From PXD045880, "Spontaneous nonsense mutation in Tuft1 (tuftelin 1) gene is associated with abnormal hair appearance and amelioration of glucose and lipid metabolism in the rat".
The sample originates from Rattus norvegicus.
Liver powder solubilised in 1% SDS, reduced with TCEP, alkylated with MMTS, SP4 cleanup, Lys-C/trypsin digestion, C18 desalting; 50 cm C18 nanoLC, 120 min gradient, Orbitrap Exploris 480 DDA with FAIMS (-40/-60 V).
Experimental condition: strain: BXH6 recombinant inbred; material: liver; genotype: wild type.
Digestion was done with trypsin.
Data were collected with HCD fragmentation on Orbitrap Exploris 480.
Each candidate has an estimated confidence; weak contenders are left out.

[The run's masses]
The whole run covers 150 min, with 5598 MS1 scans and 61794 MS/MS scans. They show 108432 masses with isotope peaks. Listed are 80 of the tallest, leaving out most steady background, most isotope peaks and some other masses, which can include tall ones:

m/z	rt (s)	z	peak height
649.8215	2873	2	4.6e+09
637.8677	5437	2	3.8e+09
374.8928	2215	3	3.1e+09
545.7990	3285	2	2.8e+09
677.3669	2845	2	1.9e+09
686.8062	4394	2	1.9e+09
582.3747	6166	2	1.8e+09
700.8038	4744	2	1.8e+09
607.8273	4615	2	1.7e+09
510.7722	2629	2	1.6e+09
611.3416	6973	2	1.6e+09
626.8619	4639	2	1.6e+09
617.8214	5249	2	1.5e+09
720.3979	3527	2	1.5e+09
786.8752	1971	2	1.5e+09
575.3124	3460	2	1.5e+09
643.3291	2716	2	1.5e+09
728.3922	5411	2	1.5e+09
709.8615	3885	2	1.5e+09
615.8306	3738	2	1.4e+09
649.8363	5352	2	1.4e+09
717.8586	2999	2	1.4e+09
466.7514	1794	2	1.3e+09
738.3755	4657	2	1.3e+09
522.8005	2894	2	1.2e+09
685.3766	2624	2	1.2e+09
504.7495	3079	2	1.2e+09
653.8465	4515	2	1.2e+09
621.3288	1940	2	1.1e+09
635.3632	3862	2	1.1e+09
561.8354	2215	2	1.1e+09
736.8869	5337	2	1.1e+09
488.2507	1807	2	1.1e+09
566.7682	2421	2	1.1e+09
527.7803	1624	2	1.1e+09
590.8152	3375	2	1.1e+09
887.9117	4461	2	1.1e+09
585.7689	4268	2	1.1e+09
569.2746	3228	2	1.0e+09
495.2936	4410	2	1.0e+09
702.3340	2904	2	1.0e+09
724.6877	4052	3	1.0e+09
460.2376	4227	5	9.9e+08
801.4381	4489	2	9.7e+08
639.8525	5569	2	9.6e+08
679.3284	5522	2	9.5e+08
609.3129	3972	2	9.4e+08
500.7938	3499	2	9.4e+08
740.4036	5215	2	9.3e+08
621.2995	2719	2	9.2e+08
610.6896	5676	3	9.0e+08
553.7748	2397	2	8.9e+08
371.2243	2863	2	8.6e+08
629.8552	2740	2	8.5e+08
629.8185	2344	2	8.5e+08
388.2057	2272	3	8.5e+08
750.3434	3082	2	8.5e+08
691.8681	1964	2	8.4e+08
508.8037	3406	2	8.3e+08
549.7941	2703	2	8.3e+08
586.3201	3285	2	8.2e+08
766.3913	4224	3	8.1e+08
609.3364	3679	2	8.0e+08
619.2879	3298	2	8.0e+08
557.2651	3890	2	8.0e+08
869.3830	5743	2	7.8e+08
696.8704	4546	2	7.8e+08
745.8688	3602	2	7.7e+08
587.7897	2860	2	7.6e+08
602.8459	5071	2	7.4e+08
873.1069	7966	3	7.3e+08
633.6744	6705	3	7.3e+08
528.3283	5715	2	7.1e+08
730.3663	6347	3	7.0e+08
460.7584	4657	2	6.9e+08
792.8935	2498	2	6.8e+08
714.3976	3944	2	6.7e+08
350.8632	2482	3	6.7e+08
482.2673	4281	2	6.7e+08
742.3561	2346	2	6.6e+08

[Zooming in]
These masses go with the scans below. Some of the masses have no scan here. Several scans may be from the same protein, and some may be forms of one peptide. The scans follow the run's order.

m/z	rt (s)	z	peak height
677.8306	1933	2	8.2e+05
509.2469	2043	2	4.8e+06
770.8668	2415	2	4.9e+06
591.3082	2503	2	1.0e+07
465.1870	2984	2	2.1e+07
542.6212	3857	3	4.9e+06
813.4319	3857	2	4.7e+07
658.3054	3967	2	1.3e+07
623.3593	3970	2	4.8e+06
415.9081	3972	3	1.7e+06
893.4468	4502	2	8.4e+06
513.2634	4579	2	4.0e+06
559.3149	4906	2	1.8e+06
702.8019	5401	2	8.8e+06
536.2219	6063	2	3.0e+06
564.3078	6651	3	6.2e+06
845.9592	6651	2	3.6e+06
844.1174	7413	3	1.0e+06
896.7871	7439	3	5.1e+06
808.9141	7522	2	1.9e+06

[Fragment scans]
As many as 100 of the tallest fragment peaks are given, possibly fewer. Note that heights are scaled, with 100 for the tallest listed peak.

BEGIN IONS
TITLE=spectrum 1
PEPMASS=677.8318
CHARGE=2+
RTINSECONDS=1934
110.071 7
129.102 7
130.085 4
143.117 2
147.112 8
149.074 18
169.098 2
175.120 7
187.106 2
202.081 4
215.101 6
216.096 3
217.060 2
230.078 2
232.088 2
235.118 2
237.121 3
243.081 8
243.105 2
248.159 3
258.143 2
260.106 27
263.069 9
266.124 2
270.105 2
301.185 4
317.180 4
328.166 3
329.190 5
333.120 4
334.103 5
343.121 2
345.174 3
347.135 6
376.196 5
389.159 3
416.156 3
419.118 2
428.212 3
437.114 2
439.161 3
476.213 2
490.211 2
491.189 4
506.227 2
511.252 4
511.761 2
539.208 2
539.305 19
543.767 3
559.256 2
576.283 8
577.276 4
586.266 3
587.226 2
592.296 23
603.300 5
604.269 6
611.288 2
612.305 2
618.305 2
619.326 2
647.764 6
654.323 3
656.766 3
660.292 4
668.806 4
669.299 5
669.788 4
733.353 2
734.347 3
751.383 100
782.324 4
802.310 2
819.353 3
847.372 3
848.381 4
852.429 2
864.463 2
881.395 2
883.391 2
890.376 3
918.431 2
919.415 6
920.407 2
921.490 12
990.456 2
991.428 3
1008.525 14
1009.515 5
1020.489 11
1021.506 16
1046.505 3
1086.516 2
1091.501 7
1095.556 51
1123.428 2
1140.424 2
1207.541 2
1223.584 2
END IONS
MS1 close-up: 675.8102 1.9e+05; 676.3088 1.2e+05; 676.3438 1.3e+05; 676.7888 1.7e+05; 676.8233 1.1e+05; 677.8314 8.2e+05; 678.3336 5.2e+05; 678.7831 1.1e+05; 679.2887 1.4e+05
Annotation: 110.071 imm. H | 175.120 y1 | 216.096 int(QS) | 230.078 int(DGG) | 243.081 b2-NH3 | 258.143 int(SGI) | 260.106 b2 | 345.174 int(SSGI) | 347.135 b3 | 376.196 y7++ | 416.156 b4-H2O | 491.189 b5 | 539.305 y5 | 576.283 a6 | 577.276 int(PDGGHI) | 586.266 b6-H2O | 603.300 y12-H2O++ | 604.269 b6 | 612.305 y12++ | 654.323 y6 | 734.347 y7-NH3 | 751.383 y7 | 864.463 y8 | 921.490 y9 | 1008.525 y10 | 1095.556 y11
Matches: {"MQSSGIPDGGHIR": 0.99}
Source protein: E3 ubiquitin-protein ligase UBR4 (Ubr4, Q2TL32)

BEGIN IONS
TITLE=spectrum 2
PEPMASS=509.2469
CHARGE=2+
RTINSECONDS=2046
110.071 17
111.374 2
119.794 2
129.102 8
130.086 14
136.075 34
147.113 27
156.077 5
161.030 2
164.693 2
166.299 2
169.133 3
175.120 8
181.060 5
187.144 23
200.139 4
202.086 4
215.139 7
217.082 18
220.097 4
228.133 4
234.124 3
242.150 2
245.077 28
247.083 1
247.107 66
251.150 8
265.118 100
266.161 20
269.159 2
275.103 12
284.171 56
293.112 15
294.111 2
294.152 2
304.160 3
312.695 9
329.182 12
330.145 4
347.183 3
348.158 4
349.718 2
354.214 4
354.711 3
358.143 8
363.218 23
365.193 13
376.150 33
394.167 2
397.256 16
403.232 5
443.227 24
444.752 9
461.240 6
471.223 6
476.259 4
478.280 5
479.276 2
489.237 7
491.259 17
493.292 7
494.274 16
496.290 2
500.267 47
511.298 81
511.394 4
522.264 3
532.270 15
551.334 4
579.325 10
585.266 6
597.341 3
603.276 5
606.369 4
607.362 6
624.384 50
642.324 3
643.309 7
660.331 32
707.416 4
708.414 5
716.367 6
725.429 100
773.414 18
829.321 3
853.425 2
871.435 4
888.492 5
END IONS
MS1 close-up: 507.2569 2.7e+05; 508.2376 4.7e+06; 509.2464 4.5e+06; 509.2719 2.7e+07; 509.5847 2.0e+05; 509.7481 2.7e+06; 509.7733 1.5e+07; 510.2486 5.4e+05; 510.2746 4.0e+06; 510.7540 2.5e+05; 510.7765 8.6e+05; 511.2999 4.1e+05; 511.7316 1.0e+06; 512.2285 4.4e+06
Annotation: 175.120 y1 | 217.082 a2 | 245.077 b2 | 304.160 y2 | 403.232 y3 | 443.227 y7-NH3++ | 532.270 y4 | 642.324 y5-H2O | 643.309 y5-NH3 | 660.331 y5 | 773.414 y6
Matches: {"DEIQEVER": 0.90}
Source protein: Cytoplasmic aconitate hydratase (Aco1, Q63270)

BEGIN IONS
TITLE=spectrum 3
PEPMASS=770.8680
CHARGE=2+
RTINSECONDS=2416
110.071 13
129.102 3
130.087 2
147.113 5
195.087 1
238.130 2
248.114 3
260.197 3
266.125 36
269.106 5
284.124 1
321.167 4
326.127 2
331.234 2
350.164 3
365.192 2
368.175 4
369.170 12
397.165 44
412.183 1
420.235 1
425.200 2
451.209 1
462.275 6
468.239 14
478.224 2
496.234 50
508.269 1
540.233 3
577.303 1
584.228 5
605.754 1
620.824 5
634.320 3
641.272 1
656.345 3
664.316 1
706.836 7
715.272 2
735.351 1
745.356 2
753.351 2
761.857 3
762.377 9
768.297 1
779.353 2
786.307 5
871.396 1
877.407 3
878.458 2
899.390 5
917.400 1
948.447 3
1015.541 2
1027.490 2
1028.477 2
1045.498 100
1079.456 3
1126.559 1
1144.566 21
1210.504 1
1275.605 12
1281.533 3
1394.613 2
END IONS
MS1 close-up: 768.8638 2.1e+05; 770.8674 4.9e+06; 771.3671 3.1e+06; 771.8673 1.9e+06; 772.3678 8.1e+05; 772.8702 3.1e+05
Annotation: 110.071 imm. H | 129.102 y1-H2O | 130.087 y1-NH3 | 147.113 y1 | 195.087 int(GH) | 238.130 a3 | 248.114 b3-H2O | 260.197 y2 | 266.125 b3 | 269.106 int(HM) | 284.124 int(PAD) | 326.127 int(GHM) | 331.234 y3 | 368.175 int(HMV) | 369.170 a4 | 397.165 b4 | 412.183 int(PADQ) | 462.275 y4 | 468.239 a5 | 478.224 b5-H2O | 496.234 b5 | 540.233 b11++ | 577.303 y5 | 584.228 int(PADQGD) | 605.754 b12++ | 634.320 y6 | 641.272 b13++ | 706.836 y13++ | 735.351 y14++ | 745.356 y7-NH3 | 761.857 prec-H2O++ | 762.377 y7 | 779.353 b8 | 877.407 y8 | 948.447 y9 | 1027.490 y10-H2O | 1028.477 y10-NH3 | 1045.498 y10 | 1079.456 b11 | 1126.559 y11-H2O | 1144.566 y11 | 1210.504 b12 | 1275.605 y12 | 1281.533 b13 | 1394.613 b14
Matches: {"AGHMVPADQGDMALK": 0.99}
Source protein: Retinoid-inducible serine carboxypeptidase (Scpep1, Q920A6)

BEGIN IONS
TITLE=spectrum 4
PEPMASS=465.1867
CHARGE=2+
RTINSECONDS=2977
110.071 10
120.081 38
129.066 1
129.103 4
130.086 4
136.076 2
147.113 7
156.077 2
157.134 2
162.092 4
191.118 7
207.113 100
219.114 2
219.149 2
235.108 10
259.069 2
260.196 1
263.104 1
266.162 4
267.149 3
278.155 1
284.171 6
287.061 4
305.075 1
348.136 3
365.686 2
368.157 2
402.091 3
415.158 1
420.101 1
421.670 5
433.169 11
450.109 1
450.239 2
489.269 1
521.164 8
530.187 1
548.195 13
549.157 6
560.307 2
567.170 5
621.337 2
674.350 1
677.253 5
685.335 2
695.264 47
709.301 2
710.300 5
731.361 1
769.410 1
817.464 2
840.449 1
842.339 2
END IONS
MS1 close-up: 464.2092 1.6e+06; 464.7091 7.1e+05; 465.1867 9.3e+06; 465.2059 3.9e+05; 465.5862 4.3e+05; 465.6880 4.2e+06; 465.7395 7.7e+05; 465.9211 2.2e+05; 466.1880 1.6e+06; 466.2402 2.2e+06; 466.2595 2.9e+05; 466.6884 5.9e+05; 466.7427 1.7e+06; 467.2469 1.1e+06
Annotation: 110.071 imm. H | 120.081 imm. F | 129.103 y1-H2O | 130.086 y1-NH3 | 147.113 y1 | 207.113 a2 | 235.108 b2 | 259.069 int(C[+45.9877]H-CO) | 263.104 int(FD) | 266.162 y2-H2O | 267.149 y2-NH3 | 284.171 y2 | 287.061 int(C[+45.9877]H) | 348.136 y5++ | 402.091 int(DC[+45.9877]H) | 415.158 y3-H2O | 421.670 y6++ | 433.169 y3 | 530.187 y4-H2O | 548.195 y4 | 549.157 int(FDC[+45.9877]H) | 677.253 y5-H2O | 695.264 y5 | 842.339 y6
Matches: {"SFFDC[+45.9877]HK": 0.99}
Source protein: Retinoid-inducible serine carboxypeptidase (Scpep1, Q920A6)

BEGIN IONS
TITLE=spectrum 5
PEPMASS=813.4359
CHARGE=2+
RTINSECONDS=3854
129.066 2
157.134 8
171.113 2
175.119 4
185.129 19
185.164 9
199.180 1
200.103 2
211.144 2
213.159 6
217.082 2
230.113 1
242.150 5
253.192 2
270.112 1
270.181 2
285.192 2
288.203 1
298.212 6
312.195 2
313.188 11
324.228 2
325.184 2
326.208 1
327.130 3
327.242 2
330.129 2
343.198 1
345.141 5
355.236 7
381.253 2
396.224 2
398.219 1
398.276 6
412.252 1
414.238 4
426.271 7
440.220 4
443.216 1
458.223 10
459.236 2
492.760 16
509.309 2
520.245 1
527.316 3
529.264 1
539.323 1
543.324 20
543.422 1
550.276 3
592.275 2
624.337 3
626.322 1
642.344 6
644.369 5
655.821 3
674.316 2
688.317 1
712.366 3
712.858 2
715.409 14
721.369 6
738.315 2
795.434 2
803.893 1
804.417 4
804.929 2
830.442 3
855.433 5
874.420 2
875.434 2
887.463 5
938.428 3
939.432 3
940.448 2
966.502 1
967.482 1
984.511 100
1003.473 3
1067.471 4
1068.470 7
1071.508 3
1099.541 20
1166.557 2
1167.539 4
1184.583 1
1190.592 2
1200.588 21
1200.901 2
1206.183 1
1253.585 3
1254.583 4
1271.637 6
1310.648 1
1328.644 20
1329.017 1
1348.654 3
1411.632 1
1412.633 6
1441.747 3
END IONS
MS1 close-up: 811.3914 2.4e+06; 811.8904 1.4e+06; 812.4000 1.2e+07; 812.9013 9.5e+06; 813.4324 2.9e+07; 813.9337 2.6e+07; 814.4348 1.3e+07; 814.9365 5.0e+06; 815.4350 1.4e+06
Annotation: 129.066 int(GA) | 157.134 a2 | 171.113 int(IG) | 175.119 y1 | 185.129 b2 | 217.082 int(TD) | 230.113 int(GAT) | 242.150 int(IGA) | 288.203 y2 | 298.212 b3 | 327.242 a4 | 343.198 int(IGAT) | 345.141 int(GATD) | 355.236 b4 | 398.276 a5 | 426.271 b5 | 492.760 y10++ | 509.309 b6-H2O | 527.316 b6 | 543.324 y5 | 550.276 y11++ | 592.275 y12-NH3++ | 624.337 b7-H2O | 642.344 b7 | 644.369 y6 | 655.821 y14-H2O++ | 712.366 y15-H2O++ | 712.858 y15-NH3++ | 715.409 y7 | 721.369 y15++ | 804.417 prec-H2O++ | 830.442 y8 | 887.463 y9 | 966.502 y10-H2O | 967.482 y10-NH3 | 984.511 y10 | 1099.541 y11 | 1200.588 y12 | 1254.583 y13-NH3 | 1271.637 y13 | 1310.648 y14-H2O | 1328.644 y14 | 1441.747 y15
Matches: {"ALIGATDPGDATPGTIR": 0.90}
Source protein: Nucleoside diphosphate kinase (Nme3, Q99NI1)

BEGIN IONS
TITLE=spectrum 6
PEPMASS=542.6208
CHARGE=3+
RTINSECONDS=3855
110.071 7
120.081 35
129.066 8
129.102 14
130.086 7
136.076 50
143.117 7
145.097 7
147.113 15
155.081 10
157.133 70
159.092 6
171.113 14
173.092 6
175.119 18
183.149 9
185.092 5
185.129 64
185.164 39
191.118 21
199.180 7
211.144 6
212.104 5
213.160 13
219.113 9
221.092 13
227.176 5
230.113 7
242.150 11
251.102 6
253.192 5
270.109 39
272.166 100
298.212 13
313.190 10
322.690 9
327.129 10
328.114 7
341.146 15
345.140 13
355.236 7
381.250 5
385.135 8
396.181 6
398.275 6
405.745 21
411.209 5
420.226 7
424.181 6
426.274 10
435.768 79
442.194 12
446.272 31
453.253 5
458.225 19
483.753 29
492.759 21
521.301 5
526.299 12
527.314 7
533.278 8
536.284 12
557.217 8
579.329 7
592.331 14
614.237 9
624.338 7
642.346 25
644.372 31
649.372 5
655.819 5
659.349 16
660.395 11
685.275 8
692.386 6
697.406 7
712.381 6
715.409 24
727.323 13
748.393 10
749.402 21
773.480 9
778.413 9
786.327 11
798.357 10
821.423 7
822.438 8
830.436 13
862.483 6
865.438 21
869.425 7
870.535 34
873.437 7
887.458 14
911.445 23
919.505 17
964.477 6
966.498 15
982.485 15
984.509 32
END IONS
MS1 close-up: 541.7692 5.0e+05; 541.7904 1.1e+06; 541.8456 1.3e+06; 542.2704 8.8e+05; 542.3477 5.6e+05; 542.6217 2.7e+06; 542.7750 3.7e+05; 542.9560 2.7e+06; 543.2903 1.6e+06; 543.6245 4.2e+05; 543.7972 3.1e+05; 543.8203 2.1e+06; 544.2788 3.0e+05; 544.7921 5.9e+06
The same neutral mass as scan 5, at another charge and at about the same time. Shared peaks include scan 5's b7, y1, y6, y7, y8, y9, y10 and y10++.
Annotation: 129.066 int(GA) | 143.117 int(IG-CO) | 145.097 int(AT-CO) | 155.081 int(PG) | 157.133 a2 | 171.113 int(IG) | 173.092 int(AT) | 175.119 y1 | 185.129 b2 | 199.180 int(LI-CO) | 212.104 int(GAT-H2O) | 227.176 int(LI) | 230.113 int(GAT) | 242.150 int(IGA) | 270.109 int(DPG) | 272.166 y5++ | 298.212 b3 | 322.690 y6++ | 341.146 int(PGDA) | 345.140 int(GATD) | 355.236 b4 | 385.135 int(DPGD) | 398.275 a5 | 426.274 b5 | 442.194 int(PGDAT) | 446.272 y4 | 483.753 y10-H2O++ | 492.759 y10++ | 526.299 y5-NH3 | 527.314 b6 | 624.338 b7-H2O | 642.346 b7 | 644.372 y6 | 655.819 y14-H2O++ | 697.406 y7-H2O | 715.409 y7 | 778.413 b9-H2O | 830.436 y8 | 887.458 y9 | 911.445 b10 | 964.477 b11-H2O | 966.498 y10-H2O | 982.485 b11 | 984.509 y10
Matches: {"ALIGATDPGDATPGTIR": 0.99}
Source protein: Nucleoside diphosphate kinase (Nme3, Q99NI1)

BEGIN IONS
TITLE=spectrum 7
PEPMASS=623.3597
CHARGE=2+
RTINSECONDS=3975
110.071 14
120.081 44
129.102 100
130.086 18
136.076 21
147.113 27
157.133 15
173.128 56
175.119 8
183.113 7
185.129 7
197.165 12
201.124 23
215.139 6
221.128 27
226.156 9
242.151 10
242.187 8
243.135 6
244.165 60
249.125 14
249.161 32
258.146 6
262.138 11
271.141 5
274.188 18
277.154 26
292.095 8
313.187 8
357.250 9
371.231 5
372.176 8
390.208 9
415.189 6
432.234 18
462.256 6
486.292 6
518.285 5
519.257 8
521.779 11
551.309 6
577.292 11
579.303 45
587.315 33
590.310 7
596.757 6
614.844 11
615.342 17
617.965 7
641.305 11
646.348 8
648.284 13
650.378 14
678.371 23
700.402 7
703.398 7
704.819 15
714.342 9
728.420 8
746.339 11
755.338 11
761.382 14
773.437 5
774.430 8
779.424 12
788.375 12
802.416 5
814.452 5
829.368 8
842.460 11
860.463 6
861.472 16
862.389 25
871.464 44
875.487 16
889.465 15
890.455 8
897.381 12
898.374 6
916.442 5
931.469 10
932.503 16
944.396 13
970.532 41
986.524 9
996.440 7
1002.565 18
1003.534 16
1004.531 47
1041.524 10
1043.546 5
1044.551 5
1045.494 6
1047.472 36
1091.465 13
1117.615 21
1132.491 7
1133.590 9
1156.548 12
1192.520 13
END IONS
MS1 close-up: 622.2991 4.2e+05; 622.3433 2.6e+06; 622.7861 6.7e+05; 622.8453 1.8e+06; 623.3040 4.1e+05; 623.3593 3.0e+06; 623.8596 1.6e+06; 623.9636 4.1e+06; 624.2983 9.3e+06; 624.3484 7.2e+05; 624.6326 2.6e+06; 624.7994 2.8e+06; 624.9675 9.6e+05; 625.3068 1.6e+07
Annotation: 120.081 imm. F | 129.102 y1-H2O | 130.086 y1-NH3 | 147.113 y1 | 226.156 y2-H2O | 242.187 b2 | 244.165 y2 | 357.250 y3 | 371.231 b3 | 372.176 int(IEE) | 486.292 y4 | 614.844 prec-NH3++ | 615.342 y5 | 728.420 y6 | 861.472 a7 | 871.464 b7-H2O | 875.487 y7 | 889.465 b7 | 986.524 y8-H2O | 1004.531 y8 | 1117.615 y9
Matches: {"KIEFIEELPK": 0.99}
Source protein: Acyl-coenzyme A synthetase ACSM3, mitochondrial (Acsm3, Q6SKG1)

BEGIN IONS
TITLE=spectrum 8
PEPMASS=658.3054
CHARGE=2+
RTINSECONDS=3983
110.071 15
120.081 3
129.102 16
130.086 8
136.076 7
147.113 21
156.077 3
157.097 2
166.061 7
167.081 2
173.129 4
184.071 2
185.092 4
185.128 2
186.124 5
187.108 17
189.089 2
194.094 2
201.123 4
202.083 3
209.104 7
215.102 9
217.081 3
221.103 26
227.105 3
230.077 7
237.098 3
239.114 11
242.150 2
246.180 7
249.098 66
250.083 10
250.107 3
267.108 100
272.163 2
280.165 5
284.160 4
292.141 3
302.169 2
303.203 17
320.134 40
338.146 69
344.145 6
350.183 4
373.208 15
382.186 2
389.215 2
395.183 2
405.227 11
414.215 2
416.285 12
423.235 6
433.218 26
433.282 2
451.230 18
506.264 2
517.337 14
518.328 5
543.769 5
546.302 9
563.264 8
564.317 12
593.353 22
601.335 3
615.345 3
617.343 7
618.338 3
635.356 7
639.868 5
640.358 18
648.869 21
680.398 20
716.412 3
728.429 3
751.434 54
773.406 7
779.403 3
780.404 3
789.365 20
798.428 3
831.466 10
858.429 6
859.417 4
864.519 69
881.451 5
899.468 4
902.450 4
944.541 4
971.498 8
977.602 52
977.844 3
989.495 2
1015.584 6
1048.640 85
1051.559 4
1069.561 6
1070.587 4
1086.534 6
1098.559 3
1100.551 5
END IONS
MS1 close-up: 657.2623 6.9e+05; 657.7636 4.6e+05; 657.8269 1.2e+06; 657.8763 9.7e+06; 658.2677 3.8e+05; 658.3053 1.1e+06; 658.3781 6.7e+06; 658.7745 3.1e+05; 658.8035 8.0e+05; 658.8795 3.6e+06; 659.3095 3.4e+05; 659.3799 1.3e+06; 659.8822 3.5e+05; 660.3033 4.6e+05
Annotation: 129.102 y1-H2O | 130.086 y1-NH3 | 147.113 y1 | 202.083 a2 | 230.077 b2 | 246.180 y2 | 338.146 y6-NH3++ | 395.183 y3 | 543.769 y10++ | 563.264 y5 | 789.365 y7 | 902.450 y8 | 1086.534 y10
Matches: {"NDPSLPEPAC[+45.9877]VK": 0.90}
Source protein: Asparagine--tRNA ligase, cytoplasmic (Nars1, F1LPV0)
Apparently also in the isolation window: EHALLAYTLGVK, charge 2, m/z 657.88; its peaks: 267.108 b2 | 303.203 y3 | 416.285 y4 | 451.230 b4 | 517.337 y5 | 564.317 b5 | 635.356 b6 | 680.398 y6 | 751.434 y7 | 864.519 y8 | 899.468 b8 | 977.602 y9 | 1048.640 y10

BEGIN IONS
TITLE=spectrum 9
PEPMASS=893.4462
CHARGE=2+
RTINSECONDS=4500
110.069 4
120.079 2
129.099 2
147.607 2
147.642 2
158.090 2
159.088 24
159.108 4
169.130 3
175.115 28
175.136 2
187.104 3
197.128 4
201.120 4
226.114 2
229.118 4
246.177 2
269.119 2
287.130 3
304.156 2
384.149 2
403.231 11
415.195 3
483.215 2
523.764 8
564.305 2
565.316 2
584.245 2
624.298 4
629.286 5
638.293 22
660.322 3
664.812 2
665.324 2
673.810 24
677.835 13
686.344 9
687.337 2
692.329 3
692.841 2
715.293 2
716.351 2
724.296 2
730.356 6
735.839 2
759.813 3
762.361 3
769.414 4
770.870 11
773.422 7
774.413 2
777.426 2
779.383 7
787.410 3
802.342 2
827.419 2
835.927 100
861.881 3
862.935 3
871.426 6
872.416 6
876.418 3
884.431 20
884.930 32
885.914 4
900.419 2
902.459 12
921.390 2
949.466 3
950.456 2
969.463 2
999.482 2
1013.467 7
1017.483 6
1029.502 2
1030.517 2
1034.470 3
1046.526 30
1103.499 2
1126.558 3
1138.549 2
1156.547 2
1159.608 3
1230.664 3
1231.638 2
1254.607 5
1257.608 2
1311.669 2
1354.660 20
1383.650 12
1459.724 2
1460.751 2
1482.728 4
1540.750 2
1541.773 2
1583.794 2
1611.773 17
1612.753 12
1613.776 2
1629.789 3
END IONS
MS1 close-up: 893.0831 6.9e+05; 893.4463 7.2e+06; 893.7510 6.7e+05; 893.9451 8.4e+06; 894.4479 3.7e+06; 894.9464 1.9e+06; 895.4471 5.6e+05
Relative to scan 2, the neutral mass is about 768.40 Da heavier. Recurring here: scan 2's y2, y3, y5 and y6. Shifted by that mass: that scan's b2 to 1013.467 (b8 here).
Annotation: 158.090 y1-NH3 | 201.120 a2 | 229.118 b2 | 287.130 y2-NH3 | 304.156 y2 | 403.231 y3 | 415.195 b3 | 660.322 y5 | 677.835 y11-NH3++ | 686.344 y11++ | 692.329 b11++ | 769.414 b6 | 770.870 y12-NH3++ | 773.422 y6 | 779.383 y12++ | 827.419 y13-NH3++ | 835.927 y13++ | 884.431 b7 | 884.930 prec-NH3++ | 902.459 y7 | 999.482 y8-H2O | 1013.467 b8 | 1017.483 y8 | 1126.558 b9 | 1156.547 y9-NH3 | 1254.607 b10 | 1257.608 y10-NH3 | 1354.660 y11-NH3 | 1383.650 b11 | 1482.728 b12 | 1540.750 y12-NH3 | 1611.773 b13
Matches: {"DIWPTRDEIQEVER": 0.99}
Source protein: Cytoplasmic aconitate hydratase (Aco1, Q63270)

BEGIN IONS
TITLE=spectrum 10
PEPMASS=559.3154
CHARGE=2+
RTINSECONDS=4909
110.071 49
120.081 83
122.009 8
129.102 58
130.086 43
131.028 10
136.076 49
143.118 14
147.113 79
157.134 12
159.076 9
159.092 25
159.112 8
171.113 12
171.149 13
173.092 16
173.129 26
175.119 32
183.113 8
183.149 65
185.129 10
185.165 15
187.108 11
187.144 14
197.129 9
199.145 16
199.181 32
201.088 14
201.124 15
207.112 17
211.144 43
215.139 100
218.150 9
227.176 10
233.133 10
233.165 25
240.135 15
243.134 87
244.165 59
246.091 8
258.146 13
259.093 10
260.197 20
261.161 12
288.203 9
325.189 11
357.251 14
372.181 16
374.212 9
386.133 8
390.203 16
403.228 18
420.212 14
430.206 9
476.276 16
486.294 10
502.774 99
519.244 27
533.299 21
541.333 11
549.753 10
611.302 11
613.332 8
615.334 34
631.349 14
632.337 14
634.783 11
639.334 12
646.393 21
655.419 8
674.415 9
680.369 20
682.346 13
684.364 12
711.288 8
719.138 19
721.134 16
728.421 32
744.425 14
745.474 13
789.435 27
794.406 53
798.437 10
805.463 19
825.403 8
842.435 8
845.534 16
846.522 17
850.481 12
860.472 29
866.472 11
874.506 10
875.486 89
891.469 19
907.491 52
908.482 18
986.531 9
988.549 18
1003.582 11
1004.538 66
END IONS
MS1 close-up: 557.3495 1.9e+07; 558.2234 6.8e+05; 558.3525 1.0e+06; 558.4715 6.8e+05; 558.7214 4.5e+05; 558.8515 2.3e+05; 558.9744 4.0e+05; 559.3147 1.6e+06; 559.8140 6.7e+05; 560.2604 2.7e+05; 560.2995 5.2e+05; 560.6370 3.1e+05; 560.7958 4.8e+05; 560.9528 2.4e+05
Relative to scan 7, this peptide measures about 128.09 Da lighter. The peaks in common include that scan's y1, y2, y3, y4, y5, y6, y7 and y8. Moved by the same mass: that scan's b3 to 243.134 (b2 here).
Annotation: 120.081 imm. F | 129.102 y1-H2O | 130.086 y1-NH3 | 147.113 y1 | 215.139 a2 | 243.134 b2 | 244.165 y2 | 357.251 y3 | 372.181 int(IEE) | 390.203 b3 | 486.294 y4 | 502.774 y8++ | 519.244 int(EFIE) | 615.334 y5 | 632.337 b5 | 728.421 y6 | 875.486 y7 | 986.531 y8-H2O | 1004.538 y8
Matches: {"IEFIEELPK": 0.99}
Source protein: Acyl-coenzyme A synthetase ACSM3, mitochondrial (Acsm3, Q6SKG1)

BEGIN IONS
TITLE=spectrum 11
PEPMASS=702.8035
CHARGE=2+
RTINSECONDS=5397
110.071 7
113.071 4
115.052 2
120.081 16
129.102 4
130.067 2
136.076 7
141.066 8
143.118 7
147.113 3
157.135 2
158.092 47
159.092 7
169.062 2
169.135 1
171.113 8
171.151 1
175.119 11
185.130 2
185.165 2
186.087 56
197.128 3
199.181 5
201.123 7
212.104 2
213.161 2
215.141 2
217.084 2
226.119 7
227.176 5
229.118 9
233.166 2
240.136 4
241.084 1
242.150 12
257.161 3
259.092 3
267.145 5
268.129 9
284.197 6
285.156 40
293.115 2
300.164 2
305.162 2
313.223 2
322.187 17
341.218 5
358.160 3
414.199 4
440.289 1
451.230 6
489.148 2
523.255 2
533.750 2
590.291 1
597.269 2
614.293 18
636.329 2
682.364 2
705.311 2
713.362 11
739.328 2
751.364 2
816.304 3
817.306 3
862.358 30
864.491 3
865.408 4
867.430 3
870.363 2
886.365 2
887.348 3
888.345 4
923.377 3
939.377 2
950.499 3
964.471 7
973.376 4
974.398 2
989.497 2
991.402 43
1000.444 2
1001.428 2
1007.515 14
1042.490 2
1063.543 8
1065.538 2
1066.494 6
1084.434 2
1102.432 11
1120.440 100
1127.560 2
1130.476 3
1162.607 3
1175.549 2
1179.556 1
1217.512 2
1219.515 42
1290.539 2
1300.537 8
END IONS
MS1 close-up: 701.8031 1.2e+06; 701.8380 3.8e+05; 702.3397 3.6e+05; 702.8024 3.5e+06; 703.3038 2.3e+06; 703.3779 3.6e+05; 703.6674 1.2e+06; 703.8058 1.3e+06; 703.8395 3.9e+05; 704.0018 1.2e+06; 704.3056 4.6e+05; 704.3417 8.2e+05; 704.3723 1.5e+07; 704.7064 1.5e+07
Annotation: 120.081 imm. F | 136.076 imm. Y | 143.118 int(AV-CO) | 158.092 a2 | 169.062 b2-NH3 | 171.113 int(AV) | 175.119 y1 | 186.087 b2 | 201.123 int(VE-CO) | 229.118 int(VE) | 241.084 int(EE-H2O) | 257.161 a3 | 259.092 int(EE) | 267.145 b3-H2O | 268.129 b3-NH3 | 285.156 b3 | 293.115 int(YE) | 305.162 y2-NH3 | 322.187 y2 | 358.160 int(VEE) | 414.199 b4 | 451.230 y3 | 597.269 y4-NH3 | 614.293 y4 | 713.362 y5 | 862.358 y6 | 991.402 y7 | 1102.432 y8-H2O | 1120.440 y8 | 1219.515 y9 | 1290.539 y10
Matches: {"NAVEEC[+45.9877]VYEFR": 0.99}
Source protein: Heat shock protein 105 kDa (Hsph1, Q66HA8)

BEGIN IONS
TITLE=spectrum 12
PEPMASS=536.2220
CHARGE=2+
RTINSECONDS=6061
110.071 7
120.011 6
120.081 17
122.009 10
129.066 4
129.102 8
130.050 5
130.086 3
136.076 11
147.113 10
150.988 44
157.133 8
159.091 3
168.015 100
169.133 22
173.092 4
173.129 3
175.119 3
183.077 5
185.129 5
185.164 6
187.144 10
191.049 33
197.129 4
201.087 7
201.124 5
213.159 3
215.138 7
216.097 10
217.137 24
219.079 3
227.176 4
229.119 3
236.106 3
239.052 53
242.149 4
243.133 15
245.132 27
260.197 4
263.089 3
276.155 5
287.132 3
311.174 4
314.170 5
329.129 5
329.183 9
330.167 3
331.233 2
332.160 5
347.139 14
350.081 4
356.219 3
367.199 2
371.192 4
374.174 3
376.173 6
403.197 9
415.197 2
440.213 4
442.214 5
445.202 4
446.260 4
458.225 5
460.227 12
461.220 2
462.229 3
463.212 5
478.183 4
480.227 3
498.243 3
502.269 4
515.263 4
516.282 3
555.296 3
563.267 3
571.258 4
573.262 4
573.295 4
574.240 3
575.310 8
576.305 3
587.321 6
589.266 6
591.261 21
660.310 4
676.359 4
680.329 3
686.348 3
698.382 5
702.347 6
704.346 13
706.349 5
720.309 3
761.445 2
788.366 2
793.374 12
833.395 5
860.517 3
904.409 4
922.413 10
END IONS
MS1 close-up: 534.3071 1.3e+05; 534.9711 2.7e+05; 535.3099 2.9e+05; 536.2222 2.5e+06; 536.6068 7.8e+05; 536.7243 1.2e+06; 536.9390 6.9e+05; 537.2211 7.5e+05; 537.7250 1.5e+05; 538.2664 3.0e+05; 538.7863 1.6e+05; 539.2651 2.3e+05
Annotation: 168.015 y1 | 217.137 a2 | 239.052 y2 | 245.132 b2 | 314.170 int(LEA) | 329.129 int(MSQ-H2O) | 329.183 int(SQL) | 347.139 int(MSQ) | 350.081 y3-H2O | 371.192 int(QLE) | 376.173 b3 | 458.225 int(SQLE) | 563.267 a5 | 574.240 b5-NH3 | 591.261 b5 | 704.346 b6 | 833.395 b7
Matches: {"LMMSQLEAC[+45.9877]": 0.99}
Source protein: Mitochondrial ornithine transporter 1 (Slc25a15, A0A0G2K309)
Apparently also in the isolation window: IAPSFAVESMEDALK, charge 3, m/z 536.60; its peaks: 147.113 y1 | 185.129 b2 | 260.197 y2 | 331.233 y3 | 446.260 y4 | 516.282 b5 | 587.321 b6 | 793.374 y7 | 922.413 y8

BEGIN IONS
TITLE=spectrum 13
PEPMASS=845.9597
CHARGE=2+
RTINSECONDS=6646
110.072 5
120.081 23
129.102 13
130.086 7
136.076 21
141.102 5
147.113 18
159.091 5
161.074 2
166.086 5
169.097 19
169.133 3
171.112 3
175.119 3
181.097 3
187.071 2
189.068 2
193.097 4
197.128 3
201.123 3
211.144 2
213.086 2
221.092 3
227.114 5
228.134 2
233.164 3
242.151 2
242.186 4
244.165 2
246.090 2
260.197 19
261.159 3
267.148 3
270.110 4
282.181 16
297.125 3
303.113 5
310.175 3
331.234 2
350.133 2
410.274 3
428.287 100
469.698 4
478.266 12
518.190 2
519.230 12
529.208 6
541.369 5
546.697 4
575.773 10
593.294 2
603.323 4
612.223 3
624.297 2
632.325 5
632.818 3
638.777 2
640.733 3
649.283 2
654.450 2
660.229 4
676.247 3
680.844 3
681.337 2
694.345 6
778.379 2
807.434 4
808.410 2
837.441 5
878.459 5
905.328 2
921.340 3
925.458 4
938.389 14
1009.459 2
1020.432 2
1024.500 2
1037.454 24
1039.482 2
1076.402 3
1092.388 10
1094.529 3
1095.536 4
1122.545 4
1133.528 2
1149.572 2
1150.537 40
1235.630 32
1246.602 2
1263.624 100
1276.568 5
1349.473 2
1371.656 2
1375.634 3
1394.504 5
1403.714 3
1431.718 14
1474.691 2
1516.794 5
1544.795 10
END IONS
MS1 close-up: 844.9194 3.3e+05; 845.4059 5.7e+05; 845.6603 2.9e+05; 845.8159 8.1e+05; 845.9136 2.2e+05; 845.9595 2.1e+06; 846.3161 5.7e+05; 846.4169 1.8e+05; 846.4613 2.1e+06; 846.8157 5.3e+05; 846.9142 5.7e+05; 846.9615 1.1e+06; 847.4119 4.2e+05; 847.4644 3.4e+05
Annotation: 120.081 imm. F | 129.102 y1-H2O | 130.086 y1-NH3 | 141.102 int(PA-CO) | 147.113 y1 | 169.097 int(PA) | 171.112 int(GL) | 187.071 int(EG) | 211.144 int(IP) | 242.186 y2-H2O | 260.197 y2 | 282.181 int(IPA) | 331.234 y3 | 410.274 y4-H2O | 428.287 y4 | 469.698 b8++ | 519.230 b9++ | 541.369 y5 | 575.773 b10++ | 603.323 b5 | 654.450 y6 | 680.844 b12++ | 837.441 prec-NH3++ | 938.389 b8 | 1009.459 a9 | 1020.432 b9-NH3 | 1037.454 b9 | 1122.545 a10 | 1150.537 b10 | 1235.630 a11 | 1246.602 b11-NH3 | 1263.624 b11 | 1403.714 a13 | 1431.718 b13 | 1516.794 y14-H2O | 1544.795 b14
Matches: {"RFGLEGC[+45.9877]EVLIPALK": 0.99}
Source protein: 2-oxoglutarate dehydrogenase complex component E1 (Ogdh, Q5XI78)
Apparently also in the isolation window: DPGMGAM[+15.9949]GGMGGGMGGGMF, charge 2, m/z 845.82; its peaks: 166.086 y1 | 213.086 b2 | 270.110 b3 | 297.125 y2 | 529.208 b6 | 676.247 b7 | 1092.388 b13 | 1394.504 b17

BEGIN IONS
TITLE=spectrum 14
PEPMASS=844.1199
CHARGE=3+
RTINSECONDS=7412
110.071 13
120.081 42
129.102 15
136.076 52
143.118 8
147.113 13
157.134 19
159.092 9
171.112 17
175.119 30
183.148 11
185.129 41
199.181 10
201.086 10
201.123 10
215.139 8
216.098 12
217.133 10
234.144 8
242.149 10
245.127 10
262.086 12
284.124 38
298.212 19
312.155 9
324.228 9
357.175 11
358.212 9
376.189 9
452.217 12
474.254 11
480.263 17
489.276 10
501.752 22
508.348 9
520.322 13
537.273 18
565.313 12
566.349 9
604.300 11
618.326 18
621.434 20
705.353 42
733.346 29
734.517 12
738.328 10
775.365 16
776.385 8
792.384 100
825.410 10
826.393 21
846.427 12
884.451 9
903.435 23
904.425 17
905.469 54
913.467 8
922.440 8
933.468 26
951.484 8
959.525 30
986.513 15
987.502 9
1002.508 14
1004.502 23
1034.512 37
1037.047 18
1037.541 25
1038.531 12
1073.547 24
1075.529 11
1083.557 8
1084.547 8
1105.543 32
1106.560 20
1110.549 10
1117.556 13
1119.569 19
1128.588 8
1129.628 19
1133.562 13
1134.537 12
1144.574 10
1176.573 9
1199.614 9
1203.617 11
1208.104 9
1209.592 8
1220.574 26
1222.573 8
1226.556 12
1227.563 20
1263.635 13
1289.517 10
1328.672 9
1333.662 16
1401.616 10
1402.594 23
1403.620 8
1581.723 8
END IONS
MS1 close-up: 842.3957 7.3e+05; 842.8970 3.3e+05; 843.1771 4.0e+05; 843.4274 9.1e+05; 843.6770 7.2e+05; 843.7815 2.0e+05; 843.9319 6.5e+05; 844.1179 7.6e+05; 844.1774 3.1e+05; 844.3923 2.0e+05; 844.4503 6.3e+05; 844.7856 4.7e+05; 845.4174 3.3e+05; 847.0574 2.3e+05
Annotation: 157.134 a2 | 175.119 y1 | 185.129 b2 | 298.212 b3 | 324.228 int(LLP) | 508.348 b5 | 618.326 y5 | 621.434 b6 | 705.353 y6 | 734.517 b7 | 775.365 y7-NH3 | 792.384 y7 | 905.469 y8 | 1034.512 y9 | 1105.543 y10
Matches: {"ALLPLLLESSTESAAEISSNSLER": 0.99}
Source protein: E3 ubiquitin-protein ligase UBR4 (Ubr4, Q2TL32)

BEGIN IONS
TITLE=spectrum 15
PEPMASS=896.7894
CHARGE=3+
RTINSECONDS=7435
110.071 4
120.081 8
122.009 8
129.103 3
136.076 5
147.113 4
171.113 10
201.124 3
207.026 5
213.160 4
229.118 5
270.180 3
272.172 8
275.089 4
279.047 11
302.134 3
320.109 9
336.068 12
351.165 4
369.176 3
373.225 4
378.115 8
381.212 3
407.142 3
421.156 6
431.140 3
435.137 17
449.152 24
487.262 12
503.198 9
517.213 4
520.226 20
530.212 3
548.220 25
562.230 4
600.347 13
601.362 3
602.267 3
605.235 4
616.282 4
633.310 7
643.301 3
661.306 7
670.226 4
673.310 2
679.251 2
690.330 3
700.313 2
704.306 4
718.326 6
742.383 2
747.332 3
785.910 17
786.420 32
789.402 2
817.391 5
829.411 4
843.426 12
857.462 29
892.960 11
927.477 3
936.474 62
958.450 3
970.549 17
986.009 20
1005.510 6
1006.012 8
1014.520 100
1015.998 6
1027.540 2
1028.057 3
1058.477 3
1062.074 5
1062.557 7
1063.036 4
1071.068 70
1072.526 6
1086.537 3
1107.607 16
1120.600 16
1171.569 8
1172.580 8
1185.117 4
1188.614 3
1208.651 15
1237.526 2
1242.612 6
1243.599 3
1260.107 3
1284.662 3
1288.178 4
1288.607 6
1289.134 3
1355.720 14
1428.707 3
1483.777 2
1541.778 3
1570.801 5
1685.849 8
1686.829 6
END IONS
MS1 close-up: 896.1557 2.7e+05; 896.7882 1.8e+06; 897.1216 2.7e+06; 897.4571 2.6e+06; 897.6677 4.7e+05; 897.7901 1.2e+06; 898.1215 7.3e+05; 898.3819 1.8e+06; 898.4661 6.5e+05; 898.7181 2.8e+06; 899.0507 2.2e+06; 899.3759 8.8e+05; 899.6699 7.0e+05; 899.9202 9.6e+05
Annotation: 110.071 imm. H | 120.081 imm. F | 171.113 b2 | 201.124 int(EV-CO) | 207.026 int(GC[+45.9877]) | 213.160 int(VL) | 229.118 int(EV) | 270.180 int(VLG) | 272.172 y2 | 279.047 int(C[+45.9877]E) | 302.134 int(SVD) | 320.109 b3 | 336.068 int(GC[+45.9877]E) | 378.115 int(C[+45.9877]EV) | 421.156 a4 | 431.140 b4-H2O | 435.137 int(GC[+45.9877]EV) | 449.152 b4 | 487.262 y4 | 520.226 a5 | 530.212 b5-H2O | 548.220 b5 | 600.347 y5 | 633.310 a6 | 643.301 b6-H2O | 661.306 b6 | 690.330 a7 | 700.313 b7-H2O | 718.326 b7 | 785.910 y13++ | 786.420 y6 | 789.402 a8 | 817.391 b8 | 843.426 y14++ | 857.462 y7 | 892.960 y15++ | 927.477 y16-H2O++ | 936.474 y16++ | 970.549 y8 | 986.009 y17++ | 1005.510 y18-H2O++ | 1006.012 y18-NH3++ | 1014.520 y18++ | 1062.557 y19-NH3++ | 1071.068 y19++ | 1107.607 y9 | 1120.600 y20++ | 1185.117 y21++ | 1208.651 y10 | 1355.720 y11 | 1483.777 y12 | 1570.801 y13 | 1685.849 y14
Matches: {"LGC[+45.9877]EVLGVSVDSQFTHLAWINTPR": 0.90}
Source protein: Peroxiredoxin-2 (Prdx2, P35704)

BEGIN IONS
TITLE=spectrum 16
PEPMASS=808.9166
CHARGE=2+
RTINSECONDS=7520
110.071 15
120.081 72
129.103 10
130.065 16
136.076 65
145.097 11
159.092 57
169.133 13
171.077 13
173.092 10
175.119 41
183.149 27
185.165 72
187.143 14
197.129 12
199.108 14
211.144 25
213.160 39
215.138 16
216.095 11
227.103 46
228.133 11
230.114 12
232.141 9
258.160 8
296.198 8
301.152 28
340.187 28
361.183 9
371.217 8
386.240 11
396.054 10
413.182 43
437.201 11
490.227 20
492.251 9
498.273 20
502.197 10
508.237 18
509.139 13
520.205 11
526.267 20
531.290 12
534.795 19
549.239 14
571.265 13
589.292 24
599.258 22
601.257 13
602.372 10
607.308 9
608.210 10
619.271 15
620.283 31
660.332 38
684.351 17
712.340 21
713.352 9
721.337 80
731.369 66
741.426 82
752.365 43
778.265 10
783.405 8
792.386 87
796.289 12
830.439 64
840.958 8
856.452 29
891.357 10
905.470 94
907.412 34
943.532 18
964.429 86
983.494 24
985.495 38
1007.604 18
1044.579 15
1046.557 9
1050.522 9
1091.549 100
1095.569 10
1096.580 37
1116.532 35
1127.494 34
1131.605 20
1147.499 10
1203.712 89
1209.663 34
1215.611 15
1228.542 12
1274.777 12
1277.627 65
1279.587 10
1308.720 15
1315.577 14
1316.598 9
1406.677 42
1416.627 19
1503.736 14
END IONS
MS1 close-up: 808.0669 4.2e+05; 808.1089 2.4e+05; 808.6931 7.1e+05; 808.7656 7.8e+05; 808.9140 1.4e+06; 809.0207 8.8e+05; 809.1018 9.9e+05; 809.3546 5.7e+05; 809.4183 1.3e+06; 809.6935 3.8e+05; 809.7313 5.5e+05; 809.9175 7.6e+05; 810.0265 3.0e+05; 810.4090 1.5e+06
Annotation: 159.092 imm. W | 175.119 y1 | 183.149 a2 | 211.144 b2 | 340.187 b3 | 413.182 int(PEW) | 437.201 y3 | 490.227 y4-H2O | 498.273 a4 | 508.237 y4 | 526.267 b4 | 599.258 int(PEWW) | 607.308 y5 | 684.351 a5 | 712.340 b5 | 752.365 y12++ | 792.386 y7 | 905.470 y8 | 1091.549 y9 | 1277.627 y10 | 1406.677 y11 | 1503.736 y12
Matches: {"IPEWWLANVAC[+45.9877]LR": 0.90}
Source protein: Acyl-coenzyme A synthetase ACSM3, mitochondrial (Acsm3, Q6SKG1)

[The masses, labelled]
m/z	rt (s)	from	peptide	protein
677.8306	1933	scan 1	MQSSGIPDGGHIR	Ubr4
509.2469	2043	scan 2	DEIQEVER	Aco1
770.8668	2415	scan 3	AGHMVPADQGDMALK	Scpep1
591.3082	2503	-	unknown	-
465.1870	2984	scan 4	SFFDC[+45.9877]HK	Scpep1
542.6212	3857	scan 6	ALIGATDPGDATPGTIR	Nme3
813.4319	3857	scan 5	ALIGATDPGDATPGTIR	Nme3
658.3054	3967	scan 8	NDPSLPEPAC[+45.9877]VK	Nars1
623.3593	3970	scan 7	KIEFIEELPK	Acsm3
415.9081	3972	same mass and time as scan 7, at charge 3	KIEFIEELPK	Acsm3
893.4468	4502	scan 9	DIWPTRDEIQEVER	Aco1
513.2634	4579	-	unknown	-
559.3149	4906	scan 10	IEFIEELPK	Acsm3
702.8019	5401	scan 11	NAVEEC[+45.9877]VYEFR	Hsph1
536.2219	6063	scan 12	LMMSQLEAC[+45.9877]	Slc25a15
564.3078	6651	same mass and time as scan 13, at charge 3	RFGLEGC[+45.9877]EVLIPALK	Ogdh
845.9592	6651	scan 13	RFGLEGC[+45.9877]EVLIPALK	Ogdh
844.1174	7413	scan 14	ALLPLLLESSTESAAEISSNSLER	Ubr4
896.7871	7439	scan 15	LGC[+45.9877]EVLGVSVDSQFTHLAWINTPR	Prdx2
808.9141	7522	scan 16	IPEWWLANVAC[+45.9877]LR	Acsm3

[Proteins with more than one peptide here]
- Scans 1 and 14: 2 peptides of E3 ubiquitin-protein ligase UBR4 (Ubr4, Q2TL32). These scans cover residues 1314-1337 and 2741-2753 of its 5194 residues.
- Scans 2 and 9: 2 peptides of Cytoplasmic aconitate hydratase (Aco1, Q63270). These scans cover residues 588-601 of its 889 residues.
- Scans 3 and 4: 2 peptides of Retinoid-inducible serine carboxypeptidase (Scpep1, Q920A6). These scans cover residues 148-154 and 429-443 of its 452 residues.
- Scans 7, 10 and 16: 3 peptides of Acyl-coenzyme A synthetase ACSM3, mitochondrial (Acsm3, Q6SKG1). These scans cover residues 124-136 and 552-561 of its 580 residues.